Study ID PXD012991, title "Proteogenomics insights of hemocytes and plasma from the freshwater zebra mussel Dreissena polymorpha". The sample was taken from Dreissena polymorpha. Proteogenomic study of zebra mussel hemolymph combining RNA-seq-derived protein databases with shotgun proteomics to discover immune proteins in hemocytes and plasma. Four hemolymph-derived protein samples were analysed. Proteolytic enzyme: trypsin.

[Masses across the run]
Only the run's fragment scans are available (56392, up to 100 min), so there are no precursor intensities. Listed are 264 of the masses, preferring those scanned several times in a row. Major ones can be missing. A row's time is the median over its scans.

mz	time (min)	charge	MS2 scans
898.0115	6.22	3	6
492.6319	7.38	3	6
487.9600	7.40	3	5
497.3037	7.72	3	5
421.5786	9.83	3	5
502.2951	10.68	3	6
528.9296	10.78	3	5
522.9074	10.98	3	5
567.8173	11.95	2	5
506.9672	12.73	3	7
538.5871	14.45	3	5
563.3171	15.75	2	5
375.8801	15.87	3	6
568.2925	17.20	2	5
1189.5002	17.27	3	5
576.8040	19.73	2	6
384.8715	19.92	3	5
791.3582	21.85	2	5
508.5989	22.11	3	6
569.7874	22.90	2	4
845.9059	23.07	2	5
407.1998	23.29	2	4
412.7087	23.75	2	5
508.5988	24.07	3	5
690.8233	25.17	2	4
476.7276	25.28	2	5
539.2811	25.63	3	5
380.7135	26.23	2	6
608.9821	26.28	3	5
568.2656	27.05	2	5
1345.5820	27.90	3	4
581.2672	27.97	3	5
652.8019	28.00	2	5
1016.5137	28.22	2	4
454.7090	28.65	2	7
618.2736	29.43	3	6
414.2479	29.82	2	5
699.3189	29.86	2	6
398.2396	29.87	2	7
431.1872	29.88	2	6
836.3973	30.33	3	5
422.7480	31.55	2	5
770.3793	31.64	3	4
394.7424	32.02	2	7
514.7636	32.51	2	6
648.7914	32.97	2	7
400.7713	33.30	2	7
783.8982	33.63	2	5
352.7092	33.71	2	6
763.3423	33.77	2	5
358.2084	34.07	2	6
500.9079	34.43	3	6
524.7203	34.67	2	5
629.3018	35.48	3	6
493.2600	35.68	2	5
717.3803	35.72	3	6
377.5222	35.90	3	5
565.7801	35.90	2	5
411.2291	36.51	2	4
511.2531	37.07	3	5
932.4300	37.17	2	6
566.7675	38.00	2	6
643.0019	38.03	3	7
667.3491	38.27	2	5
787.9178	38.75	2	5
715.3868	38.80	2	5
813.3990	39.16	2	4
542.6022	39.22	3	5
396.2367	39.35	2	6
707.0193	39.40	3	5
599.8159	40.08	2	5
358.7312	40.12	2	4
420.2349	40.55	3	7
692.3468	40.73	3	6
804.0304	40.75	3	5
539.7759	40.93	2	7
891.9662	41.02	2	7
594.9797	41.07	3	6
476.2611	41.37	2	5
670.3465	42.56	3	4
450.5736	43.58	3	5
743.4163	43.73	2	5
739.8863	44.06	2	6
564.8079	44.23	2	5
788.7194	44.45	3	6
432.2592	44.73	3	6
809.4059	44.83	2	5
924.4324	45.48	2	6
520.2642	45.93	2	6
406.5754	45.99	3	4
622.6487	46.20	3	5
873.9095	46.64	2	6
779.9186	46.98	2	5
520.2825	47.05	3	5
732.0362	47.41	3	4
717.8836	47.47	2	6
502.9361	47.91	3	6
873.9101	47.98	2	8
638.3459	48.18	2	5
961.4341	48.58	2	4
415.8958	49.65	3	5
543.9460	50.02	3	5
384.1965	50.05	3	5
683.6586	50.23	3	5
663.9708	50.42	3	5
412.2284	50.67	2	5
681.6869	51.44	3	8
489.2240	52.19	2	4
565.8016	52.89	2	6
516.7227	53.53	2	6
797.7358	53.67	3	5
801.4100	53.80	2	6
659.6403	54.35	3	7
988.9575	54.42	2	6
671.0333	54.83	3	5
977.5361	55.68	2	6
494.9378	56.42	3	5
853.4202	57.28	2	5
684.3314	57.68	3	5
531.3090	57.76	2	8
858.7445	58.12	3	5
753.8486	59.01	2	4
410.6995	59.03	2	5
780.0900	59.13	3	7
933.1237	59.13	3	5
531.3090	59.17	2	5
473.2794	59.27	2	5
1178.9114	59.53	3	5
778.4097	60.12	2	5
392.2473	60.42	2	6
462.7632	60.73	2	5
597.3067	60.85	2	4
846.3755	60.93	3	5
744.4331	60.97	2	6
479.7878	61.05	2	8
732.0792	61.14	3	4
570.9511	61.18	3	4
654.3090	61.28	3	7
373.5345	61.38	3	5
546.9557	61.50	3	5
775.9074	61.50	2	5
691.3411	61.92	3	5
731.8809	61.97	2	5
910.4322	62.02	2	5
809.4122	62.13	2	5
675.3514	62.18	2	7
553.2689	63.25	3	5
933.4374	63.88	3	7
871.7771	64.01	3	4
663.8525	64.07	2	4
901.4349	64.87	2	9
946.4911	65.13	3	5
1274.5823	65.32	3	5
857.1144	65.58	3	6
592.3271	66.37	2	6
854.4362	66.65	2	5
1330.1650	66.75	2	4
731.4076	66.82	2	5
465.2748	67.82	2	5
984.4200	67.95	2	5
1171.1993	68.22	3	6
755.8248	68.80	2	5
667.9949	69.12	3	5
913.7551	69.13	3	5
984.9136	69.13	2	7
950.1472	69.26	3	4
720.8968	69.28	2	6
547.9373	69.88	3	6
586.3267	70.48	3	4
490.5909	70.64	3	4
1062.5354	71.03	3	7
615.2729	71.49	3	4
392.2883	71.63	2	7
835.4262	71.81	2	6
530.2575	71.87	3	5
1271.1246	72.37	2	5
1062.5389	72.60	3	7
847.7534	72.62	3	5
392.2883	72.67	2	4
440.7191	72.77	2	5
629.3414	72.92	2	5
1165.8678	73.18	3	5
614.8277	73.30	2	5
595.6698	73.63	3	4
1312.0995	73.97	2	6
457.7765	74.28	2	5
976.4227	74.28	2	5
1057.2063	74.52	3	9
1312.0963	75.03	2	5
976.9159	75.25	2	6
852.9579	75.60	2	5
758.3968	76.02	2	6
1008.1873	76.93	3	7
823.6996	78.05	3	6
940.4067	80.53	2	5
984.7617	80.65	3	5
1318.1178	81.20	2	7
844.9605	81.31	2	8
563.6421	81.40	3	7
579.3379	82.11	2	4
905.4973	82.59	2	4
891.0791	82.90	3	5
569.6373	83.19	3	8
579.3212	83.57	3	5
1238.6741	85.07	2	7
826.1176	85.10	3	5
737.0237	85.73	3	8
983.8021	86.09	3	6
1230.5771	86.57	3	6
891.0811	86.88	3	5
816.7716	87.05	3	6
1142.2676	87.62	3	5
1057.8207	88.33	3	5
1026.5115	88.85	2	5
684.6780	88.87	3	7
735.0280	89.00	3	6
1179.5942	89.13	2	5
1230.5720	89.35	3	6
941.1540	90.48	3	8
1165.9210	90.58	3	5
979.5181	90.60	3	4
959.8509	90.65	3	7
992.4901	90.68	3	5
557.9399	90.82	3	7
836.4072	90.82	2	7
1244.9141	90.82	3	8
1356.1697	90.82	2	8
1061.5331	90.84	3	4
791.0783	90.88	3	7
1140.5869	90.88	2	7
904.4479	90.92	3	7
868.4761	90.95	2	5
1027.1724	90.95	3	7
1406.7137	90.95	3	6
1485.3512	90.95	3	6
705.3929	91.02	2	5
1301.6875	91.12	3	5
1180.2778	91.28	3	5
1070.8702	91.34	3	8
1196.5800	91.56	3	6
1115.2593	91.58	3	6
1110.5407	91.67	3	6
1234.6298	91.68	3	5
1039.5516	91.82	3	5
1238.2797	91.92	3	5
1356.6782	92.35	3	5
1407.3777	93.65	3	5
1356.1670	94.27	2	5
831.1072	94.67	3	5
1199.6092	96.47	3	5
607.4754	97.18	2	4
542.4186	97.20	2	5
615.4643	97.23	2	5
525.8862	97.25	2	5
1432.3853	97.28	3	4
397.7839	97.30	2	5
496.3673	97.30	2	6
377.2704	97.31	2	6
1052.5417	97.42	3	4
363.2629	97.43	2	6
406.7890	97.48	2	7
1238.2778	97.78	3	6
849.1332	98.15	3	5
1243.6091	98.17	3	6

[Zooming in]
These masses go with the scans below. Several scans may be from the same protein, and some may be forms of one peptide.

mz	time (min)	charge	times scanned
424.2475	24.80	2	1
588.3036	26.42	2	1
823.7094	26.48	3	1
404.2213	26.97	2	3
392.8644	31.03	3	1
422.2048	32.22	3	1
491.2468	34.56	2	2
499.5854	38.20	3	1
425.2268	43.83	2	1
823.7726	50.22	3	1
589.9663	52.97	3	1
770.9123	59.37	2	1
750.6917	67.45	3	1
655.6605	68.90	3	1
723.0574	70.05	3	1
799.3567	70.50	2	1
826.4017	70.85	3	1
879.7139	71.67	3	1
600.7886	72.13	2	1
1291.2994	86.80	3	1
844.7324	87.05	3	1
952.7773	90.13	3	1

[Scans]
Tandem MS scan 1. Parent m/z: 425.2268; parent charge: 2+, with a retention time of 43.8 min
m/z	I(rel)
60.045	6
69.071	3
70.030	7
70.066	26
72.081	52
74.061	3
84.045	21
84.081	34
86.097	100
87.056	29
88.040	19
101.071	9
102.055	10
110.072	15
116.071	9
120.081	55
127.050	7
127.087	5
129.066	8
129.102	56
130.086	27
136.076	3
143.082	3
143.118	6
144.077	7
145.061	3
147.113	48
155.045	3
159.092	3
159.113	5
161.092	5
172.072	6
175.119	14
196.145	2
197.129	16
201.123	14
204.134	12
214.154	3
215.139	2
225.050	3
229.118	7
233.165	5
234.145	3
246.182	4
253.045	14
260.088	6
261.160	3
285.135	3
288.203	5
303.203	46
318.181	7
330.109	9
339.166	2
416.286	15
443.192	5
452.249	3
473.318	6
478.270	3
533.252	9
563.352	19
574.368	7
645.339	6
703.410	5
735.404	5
Sequences that fit:
#1 NGDFLGVK (firm, 99%)
Explained peaks:
147.113  y1
246.182  y2
303.203  y3
416.286  y4
563.352  y5
735.404  y7
172.072  b2
129.102  y1-H2O
130.086  y1-NH3
155.045  b2-NH3
87.056  a1
144.077  a2
233.165  internal-FL-CO
261.160  internal-FL
318.181  internal-FLG
72.081  immonium V
84.081  immonium K-NH3
86.097  immonium L/I
88.040  immonium D
120.081  immonium F

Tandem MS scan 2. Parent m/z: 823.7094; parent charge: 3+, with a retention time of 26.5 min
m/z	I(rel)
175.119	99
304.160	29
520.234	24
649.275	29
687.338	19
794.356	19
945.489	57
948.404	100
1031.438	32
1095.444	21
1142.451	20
Sequences that fit:
#1 KSVAETETVAETQM[+15.9949]GNQESEER (good, 90%)
Explained peaks:
175.119  y1
304.160  y2
520.234  y4
649.275  y5
948.404  y8
1095.444  y9
945.489  b9
1031.438  y9-CH4SO

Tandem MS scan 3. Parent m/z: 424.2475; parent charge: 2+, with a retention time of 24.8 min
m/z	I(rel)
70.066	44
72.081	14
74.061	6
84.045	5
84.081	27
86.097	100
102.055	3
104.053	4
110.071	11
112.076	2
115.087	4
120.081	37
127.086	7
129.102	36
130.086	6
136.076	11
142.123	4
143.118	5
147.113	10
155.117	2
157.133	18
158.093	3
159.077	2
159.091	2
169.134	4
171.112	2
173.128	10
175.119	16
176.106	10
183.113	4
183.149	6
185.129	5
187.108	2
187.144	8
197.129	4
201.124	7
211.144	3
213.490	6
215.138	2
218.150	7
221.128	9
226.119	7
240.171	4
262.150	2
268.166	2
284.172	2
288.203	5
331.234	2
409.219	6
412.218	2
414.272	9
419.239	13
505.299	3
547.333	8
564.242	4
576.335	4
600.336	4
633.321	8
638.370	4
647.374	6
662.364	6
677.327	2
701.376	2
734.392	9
Sequences that fit:
#1 LSAASSIAK (firm, 99%)
Explained peaks:
147.113  y1
218.150  y2
331.234  y3
505.299  y5
576.335  y6
647.374  y7
201.124  b2
701.376  b8
129.102  y1-H2O
130.086  y1-NH3
183.113  b2-H2O
412.218  b5-H2O
173.128  a2
84.081  immonium K-NH3
86.097  immonium L/I

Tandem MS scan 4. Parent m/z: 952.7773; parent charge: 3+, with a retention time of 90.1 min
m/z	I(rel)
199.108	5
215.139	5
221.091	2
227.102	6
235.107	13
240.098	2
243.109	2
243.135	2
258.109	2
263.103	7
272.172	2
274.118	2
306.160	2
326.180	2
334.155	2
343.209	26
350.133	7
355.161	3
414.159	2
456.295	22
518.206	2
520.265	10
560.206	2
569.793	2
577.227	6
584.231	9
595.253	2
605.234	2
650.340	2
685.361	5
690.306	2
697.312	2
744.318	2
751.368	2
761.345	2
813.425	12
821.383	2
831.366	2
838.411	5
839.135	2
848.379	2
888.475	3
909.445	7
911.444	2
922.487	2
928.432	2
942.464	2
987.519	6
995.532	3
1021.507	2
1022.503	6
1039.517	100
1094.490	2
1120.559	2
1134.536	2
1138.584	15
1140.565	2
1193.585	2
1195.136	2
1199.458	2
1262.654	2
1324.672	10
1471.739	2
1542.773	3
Sequences that fit:
#1 DFSWSPSDNYLAFWVPEQNDIPAR with an M+2 precursor (firm, 98%)
Explained peaks:
343.209  y3
456.295  y4
685.361  y6
813.425  y7
942.464  y8
1039.517  y9
520.265  y9++
1138.584  y10
569.793  y10++
1324.672  y11
1471.739  y12
1542.773  y13
263.103  b2
350.133  b3
1199.458  b10
326.180  y3-NH3
1021.507  y9-H2O
1022.503  y9-NH3
1120.559  y10-H2O
518.206  b4-H2O
605.234  b5-H2O
235.107  a2
199.108  internal-PE-CO
227.102  internal-PE
240.098  internal-EQ-H2O
243.109  internal-QN
258.109  internal-EQ
274.118  internal-SW
306.160  internal-FW-CO
334.155  internal-FW
355.161  internal-PEQ
414.159  internal-PSDN
577.227  internal-PSDNY
584.231  internal-PEQND
690.306  internal-PSDNYL
697.312  internal-PEQNDI

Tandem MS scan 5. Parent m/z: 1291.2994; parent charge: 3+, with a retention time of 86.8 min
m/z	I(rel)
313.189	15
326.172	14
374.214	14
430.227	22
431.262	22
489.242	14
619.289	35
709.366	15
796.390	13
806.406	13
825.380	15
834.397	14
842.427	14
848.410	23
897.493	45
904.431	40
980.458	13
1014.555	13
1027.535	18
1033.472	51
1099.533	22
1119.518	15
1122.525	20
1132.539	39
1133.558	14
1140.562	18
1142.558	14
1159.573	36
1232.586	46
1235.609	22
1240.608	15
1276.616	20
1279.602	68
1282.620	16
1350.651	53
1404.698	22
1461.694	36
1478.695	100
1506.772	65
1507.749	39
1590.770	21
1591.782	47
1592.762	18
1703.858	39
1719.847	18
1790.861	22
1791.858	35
Sequences that fit:
#1 QLTETAMHNLLENDVEQIAQLQAFVEAQTEYHR with an M+2 precursor (fair, 65%)
#2 QLTETAMHN[+0.9840]LLENDVEQIAQLQAFVEAQTEYHR with an M+1 precursor (speculative, 10%)
#3 Q[+0.9840]LTETAMHNLLENDVEQIAQLQAFVEAQTEYHR with an M+1 precursor (speculative, 5%)
#4 QLTETAMHNLLEN[+0.9840]DVEQIAQLQAFVEAQTEYHR with an M+1 precursor (speculative, 5%)
#5 something unlisted (speculative, 15%)
Either deamidation, or the instrument picked a heavier isotope.
Explained peaks (best match):
904.431  y7
1033.472  y8
1132.539  y9
1279.602  y10
1350.651  y11
1478.695  y12
1591.782  y13
796.390  y13++
1719.847  y14
1790.861  y15
1461.694  y12-NH3
326.172  b3-NH3
1122.525  b10-NH3
1235.609  b11-NH3
1592.762  b14-H2O
313.189  internal-QIA
1791.858  y15 13C

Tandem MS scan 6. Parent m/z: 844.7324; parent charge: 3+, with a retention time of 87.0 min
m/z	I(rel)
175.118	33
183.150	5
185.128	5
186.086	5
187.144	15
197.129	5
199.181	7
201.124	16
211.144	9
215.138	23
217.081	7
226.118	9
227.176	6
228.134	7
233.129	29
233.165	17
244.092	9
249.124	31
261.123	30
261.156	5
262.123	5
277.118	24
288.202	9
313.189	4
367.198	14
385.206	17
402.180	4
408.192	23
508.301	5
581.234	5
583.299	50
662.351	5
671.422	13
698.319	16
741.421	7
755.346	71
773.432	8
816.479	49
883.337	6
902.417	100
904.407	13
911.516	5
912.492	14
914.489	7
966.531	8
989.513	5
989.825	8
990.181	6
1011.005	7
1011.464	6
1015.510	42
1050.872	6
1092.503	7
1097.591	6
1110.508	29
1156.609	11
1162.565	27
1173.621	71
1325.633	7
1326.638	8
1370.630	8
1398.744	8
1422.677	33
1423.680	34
Sequences that fit:
#1 FETDQFDKVPYFIFGDFNFR (firm, 99%)
Explained peaks:
175.118  y1
583.299  y4
698.319  y5
755.346  y6
902.417  y7
1015.510  y8
1162.565  y9
1325.633  y10
1422.677  y11
277.118  b2
883.337  b7
1110.508  b9
1370.630  b11
1092.503  b9-H2O
249.124  a2
197.129  internal-VP
217.081  internal-TD
233.129  internal-PY-CO
244.092  internal-DQ
261.123  internal-PY
408.192  internal-PYF
1326.638  y10 13C
1423.680  y11 13C

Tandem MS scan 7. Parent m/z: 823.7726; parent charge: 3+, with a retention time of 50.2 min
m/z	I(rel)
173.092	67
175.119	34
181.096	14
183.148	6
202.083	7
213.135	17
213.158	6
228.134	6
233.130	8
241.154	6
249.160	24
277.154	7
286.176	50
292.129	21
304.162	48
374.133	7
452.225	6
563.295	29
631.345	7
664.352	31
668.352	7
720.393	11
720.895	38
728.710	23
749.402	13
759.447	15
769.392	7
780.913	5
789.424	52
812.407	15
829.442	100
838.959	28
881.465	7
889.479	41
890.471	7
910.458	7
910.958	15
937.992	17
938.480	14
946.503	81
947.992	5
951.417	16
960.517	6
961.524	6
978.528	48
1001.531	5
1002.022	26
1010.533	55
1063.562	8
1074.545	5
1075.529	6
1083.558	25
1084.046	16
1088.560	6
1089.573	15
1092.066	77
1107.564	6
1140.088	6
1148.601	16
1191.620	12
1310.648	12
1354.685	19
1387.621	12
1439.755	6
Sequences that fit:
#1 TAIYQNTVHLGAVRDPTVVEER with an M+1 precursor (firm, 99%)
Explained peaks:
175.119  y1
304.162  y2
631.345  y5
829.442  y7
664.352  y12++
720.895  y13++
789.424  y14++
838.959  y15++
889.479  y16++
946.503  y17++
1010.533  y18++
1092.066  y19++
1148.601  y20++
173.092  b2
286.176  b3
780.913  y14-NH3++
937.992  y17-NH3++
1001.531  y18-H2O++
1002.022  y18-NH3++
1140.088  y20-NH3++
228.134  internal-GAV
249.160  internal-IY-CO
277.154  internal-IY
292.129  internal-YQ
452.225  internal-NTVH

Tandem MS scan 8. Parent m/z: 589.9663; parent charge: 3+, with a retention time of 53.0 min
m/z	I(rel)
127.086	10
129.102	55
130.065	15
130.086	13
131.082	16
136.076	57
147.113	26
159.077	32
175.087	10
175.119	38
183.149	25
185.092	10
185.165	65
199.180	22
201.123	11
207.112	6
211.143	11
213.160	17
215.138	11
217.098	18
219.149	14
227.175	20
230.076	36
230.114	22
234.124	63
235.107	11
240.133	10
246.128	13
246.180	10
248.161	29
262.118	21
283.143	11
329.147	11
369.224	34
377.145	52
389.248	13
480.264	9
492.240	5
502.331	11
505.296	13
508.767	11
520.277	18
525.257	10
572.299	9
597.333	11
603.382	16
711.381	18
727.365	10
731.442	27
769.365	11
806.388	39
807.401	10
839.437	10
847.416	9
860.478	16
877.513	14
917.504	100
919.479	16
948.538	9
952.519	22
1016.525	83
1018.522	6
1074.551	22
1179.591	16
Sequences that fit:
#1 IVNDFYPLGEDEKTK (firm, 99%)
Explained peaks:
147.113  y1
248.161  y2
505.296  y4
806.388  y7
919.479  y8
1016.525  y9
508.767  y9++
1179.591  y10
213.160  b2
129.102  y1-H2O
130.086  y1-NH3
769.365  y13-H2O++
185.165  a2
329.147  internal-VND
377.145  internal-NDF
136.076  immonium Y

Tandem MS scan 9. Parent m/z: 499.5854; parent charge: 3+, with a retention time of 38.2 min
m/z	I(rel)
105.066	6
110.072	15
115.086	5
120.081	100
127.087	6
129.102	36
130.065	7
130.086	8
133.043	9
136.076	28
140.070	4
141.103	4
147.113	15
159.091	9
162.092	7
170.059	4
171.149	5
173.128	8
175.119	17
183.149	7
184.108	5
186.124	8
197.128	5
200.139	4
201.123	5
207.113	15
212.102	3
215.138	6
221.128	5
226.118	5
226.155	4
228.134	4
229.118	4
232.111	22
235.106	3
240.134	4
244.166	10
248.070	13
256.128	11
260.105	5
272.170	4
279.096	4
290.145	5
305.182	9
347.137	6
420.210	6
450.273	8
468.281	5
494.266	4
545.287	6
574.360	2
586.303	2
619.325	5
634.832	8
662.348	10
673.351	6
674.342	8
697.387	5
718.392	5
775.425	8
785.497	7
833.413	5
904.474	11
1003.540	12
Sequences that fit:
#1 FSC[+57.0215]VVEINKDTGK (firm, 99%)
Explained peaks:
147.113  y1
305.182  y3
420.210  y4
662.348  y6
775.425  y7
904.474  y8
1003.540  y9
235.106  b2
129.102  y1-H2O
130.086  y1-NH3
186.124  y2-H2O
207.113  a2
347.137  internal-SC[+57.0215]V
120.081  immonium F
133.043  immonium C(cam)

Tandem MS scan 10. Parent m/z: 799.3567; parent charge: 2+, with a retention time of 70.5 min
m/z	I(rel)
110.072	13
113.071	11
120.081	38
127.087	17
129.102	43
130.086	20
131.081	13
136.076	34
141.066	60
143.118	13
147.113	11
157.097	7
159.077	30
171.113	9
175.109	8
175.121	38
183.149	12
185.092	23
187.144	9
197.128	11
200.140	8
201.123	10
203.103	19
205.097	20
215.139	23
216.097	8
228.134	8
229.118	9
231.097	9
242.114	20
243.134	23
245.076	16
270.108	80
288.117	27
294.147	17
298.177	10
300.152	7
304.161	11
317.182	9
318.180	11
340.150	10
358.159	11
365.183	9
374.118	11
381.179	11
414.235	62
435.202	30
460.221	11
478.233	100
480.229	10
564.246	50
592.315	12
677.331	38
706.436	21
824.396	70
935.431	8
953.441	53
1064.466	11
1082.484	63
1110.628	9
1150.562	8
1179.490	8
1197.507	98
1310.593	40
Sequences that fit:
#1 GTELDEEFIEMER (firm, 99%)
Explained peaks:
175.121  y1
304.161  y2
435.202  y3
564.246  y4
677.331  y5
824.396  y6
953.441  y7
1082.484  y8
1197.507  y9
1310.593  y10
159.077  b2
288.117  b3
935.431  y7-H2O
1064.466  y8-H2O
1179.490  y9-H2O
141.066  b2-H2O
270.108  b3-H2O
131.081  a2
201.123  internal-LD-CO
203.103  internal-TE-CO
215.139  internal-EL-CO
229.118  internal-LD
231.097  internal-TE
243.134  internal-EL
245.076  internal-DE
340.150  internal-ELD-H2O
358.159  internal-ELD
374.118  internal-DEE
120.081  immonium F

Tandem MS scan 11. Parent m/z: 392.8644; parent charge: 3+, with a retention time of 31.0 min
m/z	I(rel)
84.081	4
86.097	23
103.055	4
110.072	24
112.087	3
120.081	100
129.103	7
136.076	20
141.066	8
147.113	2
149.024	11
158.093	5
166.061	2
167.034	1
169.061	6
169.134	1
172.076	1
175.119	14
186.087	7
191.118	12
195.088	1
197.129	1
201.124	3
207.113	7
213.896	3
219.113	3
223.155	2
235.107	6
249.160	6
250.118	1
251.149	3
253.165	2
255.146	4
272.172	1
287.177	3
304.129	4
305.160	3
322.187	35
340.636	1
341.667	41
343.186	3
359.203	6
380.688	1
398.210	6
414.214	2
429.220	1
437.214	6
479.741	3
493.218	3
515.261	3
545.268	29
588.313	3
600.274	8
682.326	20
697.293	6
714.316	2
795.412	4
Sequences that fit:
#1 FAYIHGESPR (firm, 99%)
Explained peaks:
175.119  y1
272.172  y2
359.203  y3
545.268  y5
682.326  y6
341.667  y6++
795.412  y7
398.210  y7++
479.741  y8++
515.261  y9++
219.113  b2
158.093  y1-NH3
255.146  y2-NH3
191.118  a2
195.088  internal-HG
207.113  internal-AY-CO
223.155  internal-IH-CO
235.107  internal-AY
251.149  internal-IH
414.214  internal-YIH
437.214  internal-IHGE
86.097  immonium L/I
110.072  immonium H
112.087  immonium R-NH3
120.081  immonium F
136.076  immonium Y

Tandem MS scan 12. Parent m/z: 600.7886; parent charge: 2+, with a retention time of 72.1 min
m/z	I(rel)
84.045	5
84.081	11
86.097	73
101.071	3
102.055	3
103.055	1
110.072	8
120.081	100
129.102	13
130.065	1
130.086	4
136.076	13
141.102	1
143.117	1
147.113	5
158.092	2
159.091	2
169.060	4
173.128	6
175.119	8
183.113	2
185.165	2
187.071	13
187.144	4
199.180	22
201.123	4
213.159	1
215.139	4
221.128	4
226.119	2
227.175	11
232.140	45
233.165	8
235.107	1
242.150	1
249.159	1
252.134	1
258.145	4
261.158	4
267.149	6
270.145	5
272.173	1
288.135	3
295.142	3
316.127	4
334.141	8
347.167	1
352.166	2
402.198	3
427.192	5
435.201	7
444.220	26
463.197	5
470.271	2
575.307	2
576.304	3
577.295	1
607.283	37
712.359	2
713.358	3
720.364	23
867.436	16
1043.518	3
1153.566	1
Sequences that fit:
#1 EGFFLYPDGR (firm, 99%)
Explained peaks:
175.119  y1
232.140  y2
347.167  y3
444.220  y4
607.283  y5
720.364  y6
867.436  y7
187.071  b2
334.141  b3
158.092  y1-NH3
427.192  y4-NH3
295.142  y5-H2O++
169.060  b2-H2O
316.127  b3-H2O
463.197  b4-H2O
102.055  a1
233.165  internal-FL-CO
261.158  internal-FL
352.166  internal-GFF
84.045  immonium E-H2O
86.097  immonium L/I
120.081  immonium F
136.076  immonium Y

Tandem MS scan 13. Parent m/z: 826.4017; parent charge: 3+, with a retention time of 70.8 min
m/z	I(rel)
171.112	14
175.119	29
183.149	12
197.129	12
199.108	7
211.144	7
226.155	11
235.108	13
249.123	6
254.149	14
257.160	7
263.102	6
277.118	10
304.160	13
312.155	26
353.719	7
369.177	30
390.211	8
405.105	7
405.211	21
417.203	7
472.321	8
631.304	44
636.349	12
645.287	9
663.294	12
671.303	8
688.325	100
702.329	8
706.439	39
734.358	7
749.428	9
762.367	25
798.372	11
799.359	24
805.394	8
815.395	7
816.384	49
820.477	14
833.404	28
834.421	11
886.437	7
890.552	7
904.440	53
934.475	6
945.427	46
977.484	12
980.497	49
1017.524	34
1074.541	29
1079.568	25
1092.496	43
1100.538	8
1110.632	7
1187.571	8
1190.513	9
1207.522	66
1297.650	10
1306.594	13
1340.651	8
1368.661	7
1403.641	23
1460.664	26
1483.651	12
Sequences that fit:
#1 KEEFEVAAIGPVDFEQGPETER (firm, 99%)
Explained peaks:
175.119  y1
304.160  y2
405.211  y3
631.304  y5
688.325  y6
816.384  y7
945.427  y8
1092.496  y9
1207.522  y10
1306.594  y11
1403.641  y12
702.329  y12++
1460.664  y13
663.294  b5
762.367  b6
833.404  b7
417.203  b7++
904.440  b8
1017.524  b9
1074.541  b10
671.303  y6-NH3
798.372  y7-H2O
799.359  y7-NH3
369.177  b3-H2O
645.287  b5-H2O
815.395  b7-H2O
886.437  b8-H2O
1368.661  b13-NH3
171.112  internal-VA
197.129  internal-PV
235.108  internal-DF-CO
249.123  internal-EF-CO
254.149  internal-GPV
263.102  internal-DF
277.118  internal-EF
312.155  internal-PVD

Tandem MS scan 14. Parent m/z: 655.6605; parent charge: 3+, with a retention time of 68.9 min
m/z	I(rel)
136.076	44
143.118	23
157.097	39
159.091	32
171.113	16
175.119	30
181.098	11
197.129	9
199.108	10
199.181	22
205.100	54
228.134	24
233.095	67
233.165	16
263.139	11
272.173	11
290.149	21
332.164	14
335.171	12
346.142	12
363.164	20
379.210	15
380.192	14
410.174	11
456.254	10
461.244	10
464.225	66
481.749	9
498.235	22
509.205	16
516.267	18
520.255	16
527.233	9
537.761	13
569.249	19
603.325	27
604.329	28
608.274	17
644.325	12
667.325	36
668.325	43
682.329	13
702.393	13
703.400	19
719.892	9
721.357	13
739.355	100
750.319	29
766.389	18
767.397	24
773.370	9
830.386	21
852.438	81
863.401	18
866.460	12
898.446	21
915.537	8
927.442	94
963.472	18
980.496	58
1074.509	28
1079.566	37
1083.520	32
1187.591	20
Sequences that fit:
#1 GLPTM[+15.9949]YVLFPGEQHGFR (firm, 99%)
Explained peaks:
175.119  y1
379.210  y3
516.267  y4
644.325  y5
773.370  y6
830.386  y7
927.442  y8
464.225  y8++
1074.509  y9
537.761  y9++
1187.591  y10
171.113  b2
498.235  b5-H2O
143.118  a2
346.142  internal-PTM[+15.9949]
410.174  internal-M[+15.9949]YV
509.205  internal-PTM[+15.9949]Y
608.274  internal-PTM[+15.9949]YV
721.357  internal-PTM[+15.9949]YVL
136.076  immonium Y

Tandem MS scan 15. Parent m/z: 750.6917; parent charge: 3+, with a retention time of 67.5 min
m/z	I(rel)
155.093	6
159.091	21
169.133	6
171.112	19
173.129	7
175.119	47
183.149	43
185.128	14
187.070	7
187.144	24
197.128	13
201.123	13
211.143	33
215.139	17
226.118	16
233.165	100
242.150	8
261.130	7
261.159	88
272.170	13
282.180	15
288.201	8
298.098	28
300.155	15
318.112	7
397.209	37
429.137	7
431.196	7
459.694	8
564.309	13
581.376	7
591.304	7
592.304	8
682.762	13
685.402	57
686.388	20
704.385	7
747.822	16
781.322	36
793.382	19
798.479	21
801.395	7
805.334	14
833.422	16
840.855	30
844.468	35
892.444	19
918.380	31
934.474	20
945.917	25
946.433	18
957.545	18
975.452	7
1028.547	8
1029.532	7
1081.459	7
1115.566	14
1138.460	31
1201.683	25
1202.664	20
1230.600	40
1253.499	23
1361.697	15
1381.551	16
Sequences that fit:
#1 FLVPLADIQDGYHGNSTSC[+57.0215]R (firm, 99%)
Explained peaks:
175.119  y1
781.322  y7
918.380  y8
459.694  y8++
1081.459  y9
1138.460  y10
1253.499  y11
1381.551  y12
747.822  y13++
805.334  y14++
840.855  y15++
945.917  y17++
261.159  b2
682.762  y12-NH3++
233.165  a2
282.180  internal-PLA
300.155  internal-LAD
397.209  internal-PLAD

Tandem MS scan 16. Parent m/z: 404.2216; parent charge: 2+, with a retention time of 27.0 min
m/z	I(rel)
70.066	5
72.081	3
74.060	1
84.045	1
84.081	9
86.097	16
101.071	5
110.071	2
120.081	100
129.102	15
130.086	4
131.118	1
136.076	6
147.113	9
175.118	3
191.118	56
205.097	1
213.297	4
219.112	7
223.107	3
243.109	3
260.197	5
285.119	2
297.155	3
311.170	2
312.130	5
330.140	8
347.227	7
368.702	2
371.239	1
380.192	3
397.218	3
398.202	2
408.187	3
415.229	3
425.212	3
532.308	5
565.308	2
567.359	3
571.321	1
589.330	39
Sequences that fit: none found

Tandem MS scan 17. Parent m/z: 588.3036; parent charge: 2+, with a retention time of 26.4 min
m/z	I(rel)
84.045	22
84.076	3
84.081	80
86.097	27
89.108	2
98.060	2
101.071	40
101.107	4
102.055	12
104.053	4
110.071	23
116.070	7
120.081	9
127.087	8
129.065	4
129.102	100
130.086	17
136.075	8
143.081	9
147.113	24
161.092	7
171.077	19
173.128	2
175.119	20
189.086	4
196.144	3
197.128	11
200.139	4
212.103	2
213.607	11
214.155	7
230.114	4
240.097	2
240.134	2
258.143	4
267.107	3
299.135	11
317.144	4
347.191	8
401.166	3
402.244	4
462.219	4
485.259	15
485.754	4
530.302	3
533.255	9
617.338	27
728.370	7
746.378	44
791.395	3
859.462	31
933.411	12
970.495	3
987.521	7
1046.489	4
Sequences that fit:
#1 STQIESQNLR (firm, 99%)
Explained peaks:
175.119  y1
402.244  y3
530.302  y4
617.338  y5
746.378  y6
859.462  y7
987.521  y8
189.086  b2
317.144  b3
728.370  y6-H2O
970.495  y8-NH3
485.259  y8-H2O++
485.754  y8-NH3++
171.077  b2-H2O
299.135  b3-H2O
161.092  a2
84.045  immonium E-H2O
86.097  immonium L/I
101.071  immonium Q
102.055  immonium E

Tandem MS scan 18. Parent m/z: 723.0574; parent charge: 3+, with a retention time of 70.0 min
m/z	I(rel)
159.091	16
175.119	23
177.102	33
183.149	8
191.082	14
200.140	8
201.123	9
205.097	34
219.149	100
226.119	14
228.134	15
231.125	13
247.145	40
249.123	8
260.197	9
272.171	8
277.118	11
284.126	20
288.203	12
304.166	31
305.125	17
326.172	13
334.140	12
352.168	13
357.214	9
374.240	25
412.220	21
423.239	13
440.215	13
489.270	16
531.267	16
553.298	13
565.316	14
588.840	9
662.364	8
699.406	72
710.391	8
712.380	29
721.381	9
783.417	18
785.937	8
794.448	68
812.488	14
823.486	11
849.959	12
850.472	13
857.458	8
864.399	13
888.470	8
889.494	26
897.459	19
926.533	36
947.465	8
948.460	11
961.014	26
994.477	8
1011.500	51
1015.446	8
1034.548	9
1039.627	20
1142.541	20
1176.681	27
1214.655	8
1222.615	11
Sequences that fit:
#1 VFGFEPADKHINLPIDNLK (firm, 99%)
Explained peaks:
260.197  y2
374.240  y3
489.270  y4
699.406  y6
812.488  y7
926.533  y8
1176.681  y10
588.840  y10++
794.448  y14++
961.014  y17++
1034.548  y18++
247.145  b2
304.166  b3
783.417  b14++
897.459  b16++
357.214  y3-NH3
785.937  y14-NH3++
849.959  y15-H2O++
888.470  b16-H2O++
219.149  a2
177.102  internal-FG-CO
200.140  internal-IN-CO
205.097  internal-FG
228.134  internal-IN
249.123  internal-FE-CO
277.118  internal-FE
284.126  internal-PAD
326.172  internal-PID
334.140  internal-GFE
352.168  internal-FGF
412.220  internal-PADK
440.215  internal-PIDN
553.298  internal-PIDNL
662.364  internal-PADKHI

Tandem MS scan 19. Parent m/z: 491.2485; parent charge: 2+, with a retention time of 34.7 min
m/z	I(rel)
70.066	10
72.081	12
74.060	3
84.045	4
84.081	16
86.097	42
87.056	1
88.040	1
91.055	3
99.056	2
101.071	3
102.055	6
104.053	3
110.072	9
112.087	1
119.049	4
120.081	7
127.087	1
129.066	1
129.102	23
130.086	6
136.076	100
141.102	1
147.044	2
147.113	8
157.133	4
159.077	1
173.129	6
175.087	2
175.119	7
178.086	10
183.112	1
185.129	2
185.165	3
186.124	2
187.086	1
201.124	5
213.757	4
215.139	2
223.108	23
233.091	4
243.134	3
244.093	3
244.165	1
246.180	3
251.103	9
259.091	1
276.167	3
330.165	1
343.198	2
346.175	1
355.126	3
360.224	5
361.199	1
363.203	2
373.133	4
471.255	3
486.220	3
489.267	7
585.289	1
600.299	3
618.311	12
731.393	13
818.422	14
Sequences that fit:
#1 YSLEENVK (firm, 99%)
Explained peaks:
147.113  y1
246.180  y2
360.224  y3
489.267  y4
618.311  y5
731.393  y6
818.422  y7
251.103  b2
129.102  y1-H2O
130.086  y1-NH3
343.198  y3-NH3
471.255  y4-H2O
600.299  y5-H2O
233.091  b2-H2O
346.175  b3-H2O
223.108  a2
173.129  internal-SL-CO
183.112  internal-SL-H2O
201.124  internal-SL
215.139  internal-LE-CO
243.134  internal-LE
244.093  internal-EN
259.091  internal-EE
330.165  internal-SLE
355.126  internal-EEN-H2O
373.133  internal-EEN
486.220  internal-LEEN
72.081  immonium V
84.045  immonium E-H2O
84.081  immonium K-NH3
86.097  immonium L/I
87.056  immonium N
102.055  immonium E
136.076  immonium Y

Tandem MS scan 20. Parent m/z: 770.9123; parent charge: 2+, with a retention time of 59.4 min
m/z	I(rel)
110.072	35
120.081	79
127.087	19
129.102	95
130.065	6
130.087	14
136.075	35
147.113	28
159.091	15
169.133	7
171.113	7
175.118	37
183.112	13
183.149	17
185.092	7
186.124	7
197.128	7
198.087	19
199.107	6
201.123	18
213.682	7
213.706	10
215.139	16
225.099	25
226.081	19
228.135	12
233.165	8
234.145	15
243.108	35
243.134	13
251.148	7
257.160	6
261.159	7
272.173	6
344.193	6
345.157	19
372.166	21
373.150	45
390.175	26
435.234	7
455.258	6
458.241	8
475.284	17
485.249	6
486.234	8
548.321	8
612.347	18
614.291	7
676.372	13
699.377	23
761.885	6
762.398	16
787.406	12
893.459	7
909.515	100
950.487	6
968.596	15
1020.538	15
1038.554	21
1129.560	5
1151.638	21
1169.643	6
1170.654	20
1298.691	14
Sequences that fit:
#1 QNFLEPLSHLQSK (firm, 99%)
Explained peaks:
147.113  y1
234.145  y2
475.284  y4
612.347  y5
699.377  y6
909.515  y8
455.258  y8++
1038.554  y9
1151.638  y10
1298.691  y11
243.108  b2
390.175  b3
129.102  y1-H2O
130.087  y1-NH3
344.193  y3-H2O
1020.538  y9-H2O
225.099  b2-H2O
226.081  b2-NH3
372.166  b3-H2O
373.150  b3-NH3
485.249  b4-H2O
486.234  b4-NH3
614.291  b5-H2O
762.398  precursor-NH3++
183.112  internal-LS-H2O
201.123  internal-LS
215.139  internal-LE-CO
233.165  internal-FL-CO
243.134  internal-LE
251.148  internal-HL
261.159  internal-FL
435.234  internal-PLSH
548.321  internal-PLSHL
676.372  internal-PLSHLQ
110.072  immonium H
120.081  immonium F

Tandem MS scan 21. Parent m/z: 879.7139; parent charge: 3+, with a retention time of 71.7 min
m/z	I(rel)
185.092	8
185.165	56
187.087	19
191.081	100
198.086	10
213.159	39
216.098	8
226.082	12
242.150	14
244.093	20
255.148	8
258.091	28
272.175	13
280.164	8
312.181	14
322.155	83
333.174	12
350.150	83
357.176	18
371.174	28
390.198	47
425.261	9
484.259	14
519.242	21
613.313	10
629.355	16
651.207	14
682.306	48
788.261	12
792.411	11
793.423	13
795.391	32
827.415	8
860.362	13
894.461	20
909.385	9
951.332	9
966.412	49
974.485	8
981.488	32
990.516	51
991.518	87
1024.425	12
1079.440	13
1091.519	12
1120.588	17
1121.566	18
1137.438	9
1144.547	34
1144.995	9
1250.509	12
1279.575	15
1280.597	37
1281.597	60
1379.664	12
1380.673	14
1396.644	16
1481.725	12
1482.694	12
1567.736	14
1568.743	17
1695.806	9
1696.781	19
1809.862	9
Sequences that fit:
#1 YWLQDPDC[+57.0215]YDHYSVIYEGGEK (firm, 99%)
Explained peaks:
333.174  y3
390.198  y4
519.242  y5
682.306  y6
795.391  y7
894.461  y8
981.488  y9
1144.547  y10
1281.597  y11
1396.644  y12
860.362  y14++
966.412  y16++
350.150  b2
187.087  y4-NH3++
909.385  y15-NH3++
1079.440  y18-NH3++
322.155  a2
226.082  internal-EGG-H2O
244.093  internal-EGG
357.176  internal-LQD
651.207  internal-PDC[+57.0215]YD
788.261  internal-PDC[+57.0215]YDH
Probable co-eluting peptide: VLENPC[+57.0215]LIQSTVC[+57.0215]EPTYGFIHR (3+), giving b2 213.159, y3 425.261, y5 629.355, y6 792.411, y8 990.516

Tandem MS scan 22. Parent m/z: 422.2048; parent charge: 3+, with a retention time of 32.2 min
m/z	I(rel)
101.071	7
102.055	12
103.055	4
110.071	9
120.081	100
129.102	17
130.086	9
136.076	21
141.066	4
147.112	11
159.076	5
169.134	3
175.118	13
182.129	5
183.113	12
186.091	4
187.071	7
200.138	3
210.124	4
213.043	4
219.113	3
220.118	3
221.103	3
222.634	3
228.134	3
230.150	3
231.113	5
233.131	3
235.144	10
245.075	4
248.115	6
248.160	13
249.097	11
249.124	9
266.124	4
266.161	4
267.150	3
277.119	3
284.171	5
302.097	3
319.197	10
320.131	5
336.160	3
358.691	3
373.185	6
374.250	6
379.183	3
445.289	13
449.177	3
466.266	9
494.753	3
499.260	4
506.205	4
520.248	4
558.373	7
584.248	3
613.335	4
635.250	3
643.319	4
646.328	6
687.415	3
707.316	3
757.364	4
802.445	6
Sequences that fit:
#1 QHAEGEFFATK (firm, 99%)
Explained peaks:
147.112  y1
248.160  y2
319.197  y3
466.266  y4
613.335  y5
266.124  b2
129.102  y1-H2O
130.086  y1-NH3
230.150  y2-H2O
248.115  b2-H2O
249.097  b2-NH3
320.131  b3-NH3
449.177  b4-NH3
101.071  a1
159.076  internal-EG-CO
187.071  internal-EG
219.113  internal-FA
249.124  internal-EF-CO
277.119  internal-EF
102.055  immonium E
110.071  immonium H
120.081  immonium F

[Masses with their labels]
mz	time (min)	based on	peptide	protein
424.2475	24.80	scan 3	LSAASSIAK	Uncharacterized protein (A0A9D4KBR0)
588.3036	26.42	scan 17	STQIESQNLR	E3 ubiquitin-protein ligase CBL (A0A9D3Y5V2)
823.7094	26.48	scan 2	KSVAETETVAETQM[+15.9949]GNQESEER	Uncharacterized protein (A0A9D4N1L6)
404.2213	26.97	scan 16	unknown	-
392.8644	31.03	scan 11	FAYIHGESPR	Eukaryotic translation initiation factor 3 subunit B (A0A9D4M701)
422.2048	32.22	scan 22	QHAEGEFFATK	Eukaryotic translation initiation factor 3 subunit B (A0A9D4M701)
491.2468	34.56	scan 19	YSLEENVK	Uncharacterized protein (A0A9D4KBR0)
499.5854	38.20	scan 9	FSC[+57.0215]VVEINKDTGK	Peptidase S9 prolyl oligopeptidase catalytic domain-containing protein (A0A9D4R4M7)
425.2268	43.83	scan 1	NGDFLGVK	Eukaryotic translation initiation factor 3 subunit B (A0A9D4M701)
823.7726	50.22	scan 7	TAIYQNTVHLGAVRDPTVVEER with an M+1 precursor	Eukaryotic translation initiation factor 3 subunit B (A0A9D4M701)
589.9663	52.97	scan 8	IVNDFYPLGEDEKTK	Eukaryotic translation initiation factor 3 subunit B (A0A9D4M701)
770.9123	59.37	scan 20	QNFLEPLSHLQSK	Uncharacterized protein (A0A9D4KBR0)
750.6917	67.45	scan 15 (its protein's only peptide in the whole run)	FLVPLADIQDGYHGNSTSC[+57.0215]R	Tetratricopeptide repeat protein 37 (A0A9D4S610) (rests on one peptide)
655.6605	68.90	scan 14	GLPTM[+15.9949]YVLFPGEQHGFR	Peptidase S9 prolyl oligopeptidase catalytic domain-containing protein (A0A9D4R4M7)
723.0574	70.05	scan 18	VFGFEPADKHINLPIDNLK	Peptidase S9 prolyl oligopeptidase catalytic domain-containing protein (A0A9D4R4M7)
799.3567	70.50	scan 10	GTELDEEFIEMER	Uncharacterized protein (A0A9D4KBR0)
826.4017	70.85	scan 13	KEEFEVAAIGPVDFEQGPETER	Uncharacterized protein (A0A9D4N1L6)
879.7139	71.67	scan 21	YWLQDPDC[+57.0215]YDHYSVIYEGGEK	Eukaryotic translation initiation factor 3 subunit B (A0A9D4M701)
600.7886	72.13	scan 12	EGFFLYPDGR	E3 ubiquitin-protein ligase CBL (A0A9D3Y5V2)
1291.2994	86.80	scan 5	QLTETAMHNLLENDVEQIAQLQAFVEAQTEYHR with an M+2 precursor (uncertain)	Uncharacterized protein (A0A9D4KBR0)
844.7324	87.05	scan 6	FETDQFDKVPYFIFGDFNFR	inositol-polyphosphate 5-phosphatase (A0A9D4F0Q2)
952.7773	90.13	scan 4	DFSWSPSDNYLAFWVPEQNDIPAR with an M+2 precursor	Eukaryotic translation initiation factor 3 subunit B (A0A9D4M701)

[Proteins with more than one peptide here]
- Scans 1, 4, 7, 8, 11, 21 and 22: 7 peptides of Eukaryotic translation initiation factor 3 subunit B (DPMN_035275, A0A9D4M701). These scans cover residues 98-112, 177-219, 358-381, 411-418, 476-485 and 661-671 of its 713 residues.
- Scans 2 and 13: 2 peptides of Uncharacterized protein (DPMN_012013, A0A9D4N1L6). These scans cover residues 246-267 and 449-470 of its 496 residues.
- Scans 3, 5, 10, 19 and 20: 5 peptides of Uncharacterized protein (DPMN_109812, A0A9D4KBR0). These scans cover residues 26-38, 68-76, 129-149 and 204-236 of its 365 residues.
- Scans 9, 14 and 18: 3 peptides of Peptidase S9 prolyl oligopeptidase catalytic domain-containing protein (DPMN_096337, A0A9D4R4M7). These scans cover residues 352-364, 606-622 and 641-659 of its 659 residues.
- Scans 12 and 17: 2 peptides of E3 ubiquitin-protein ligase CBL (DPMN_194357, A0A9D3Y5V2). These scans cover residues 113-122 and 257-266 of its 502 residues.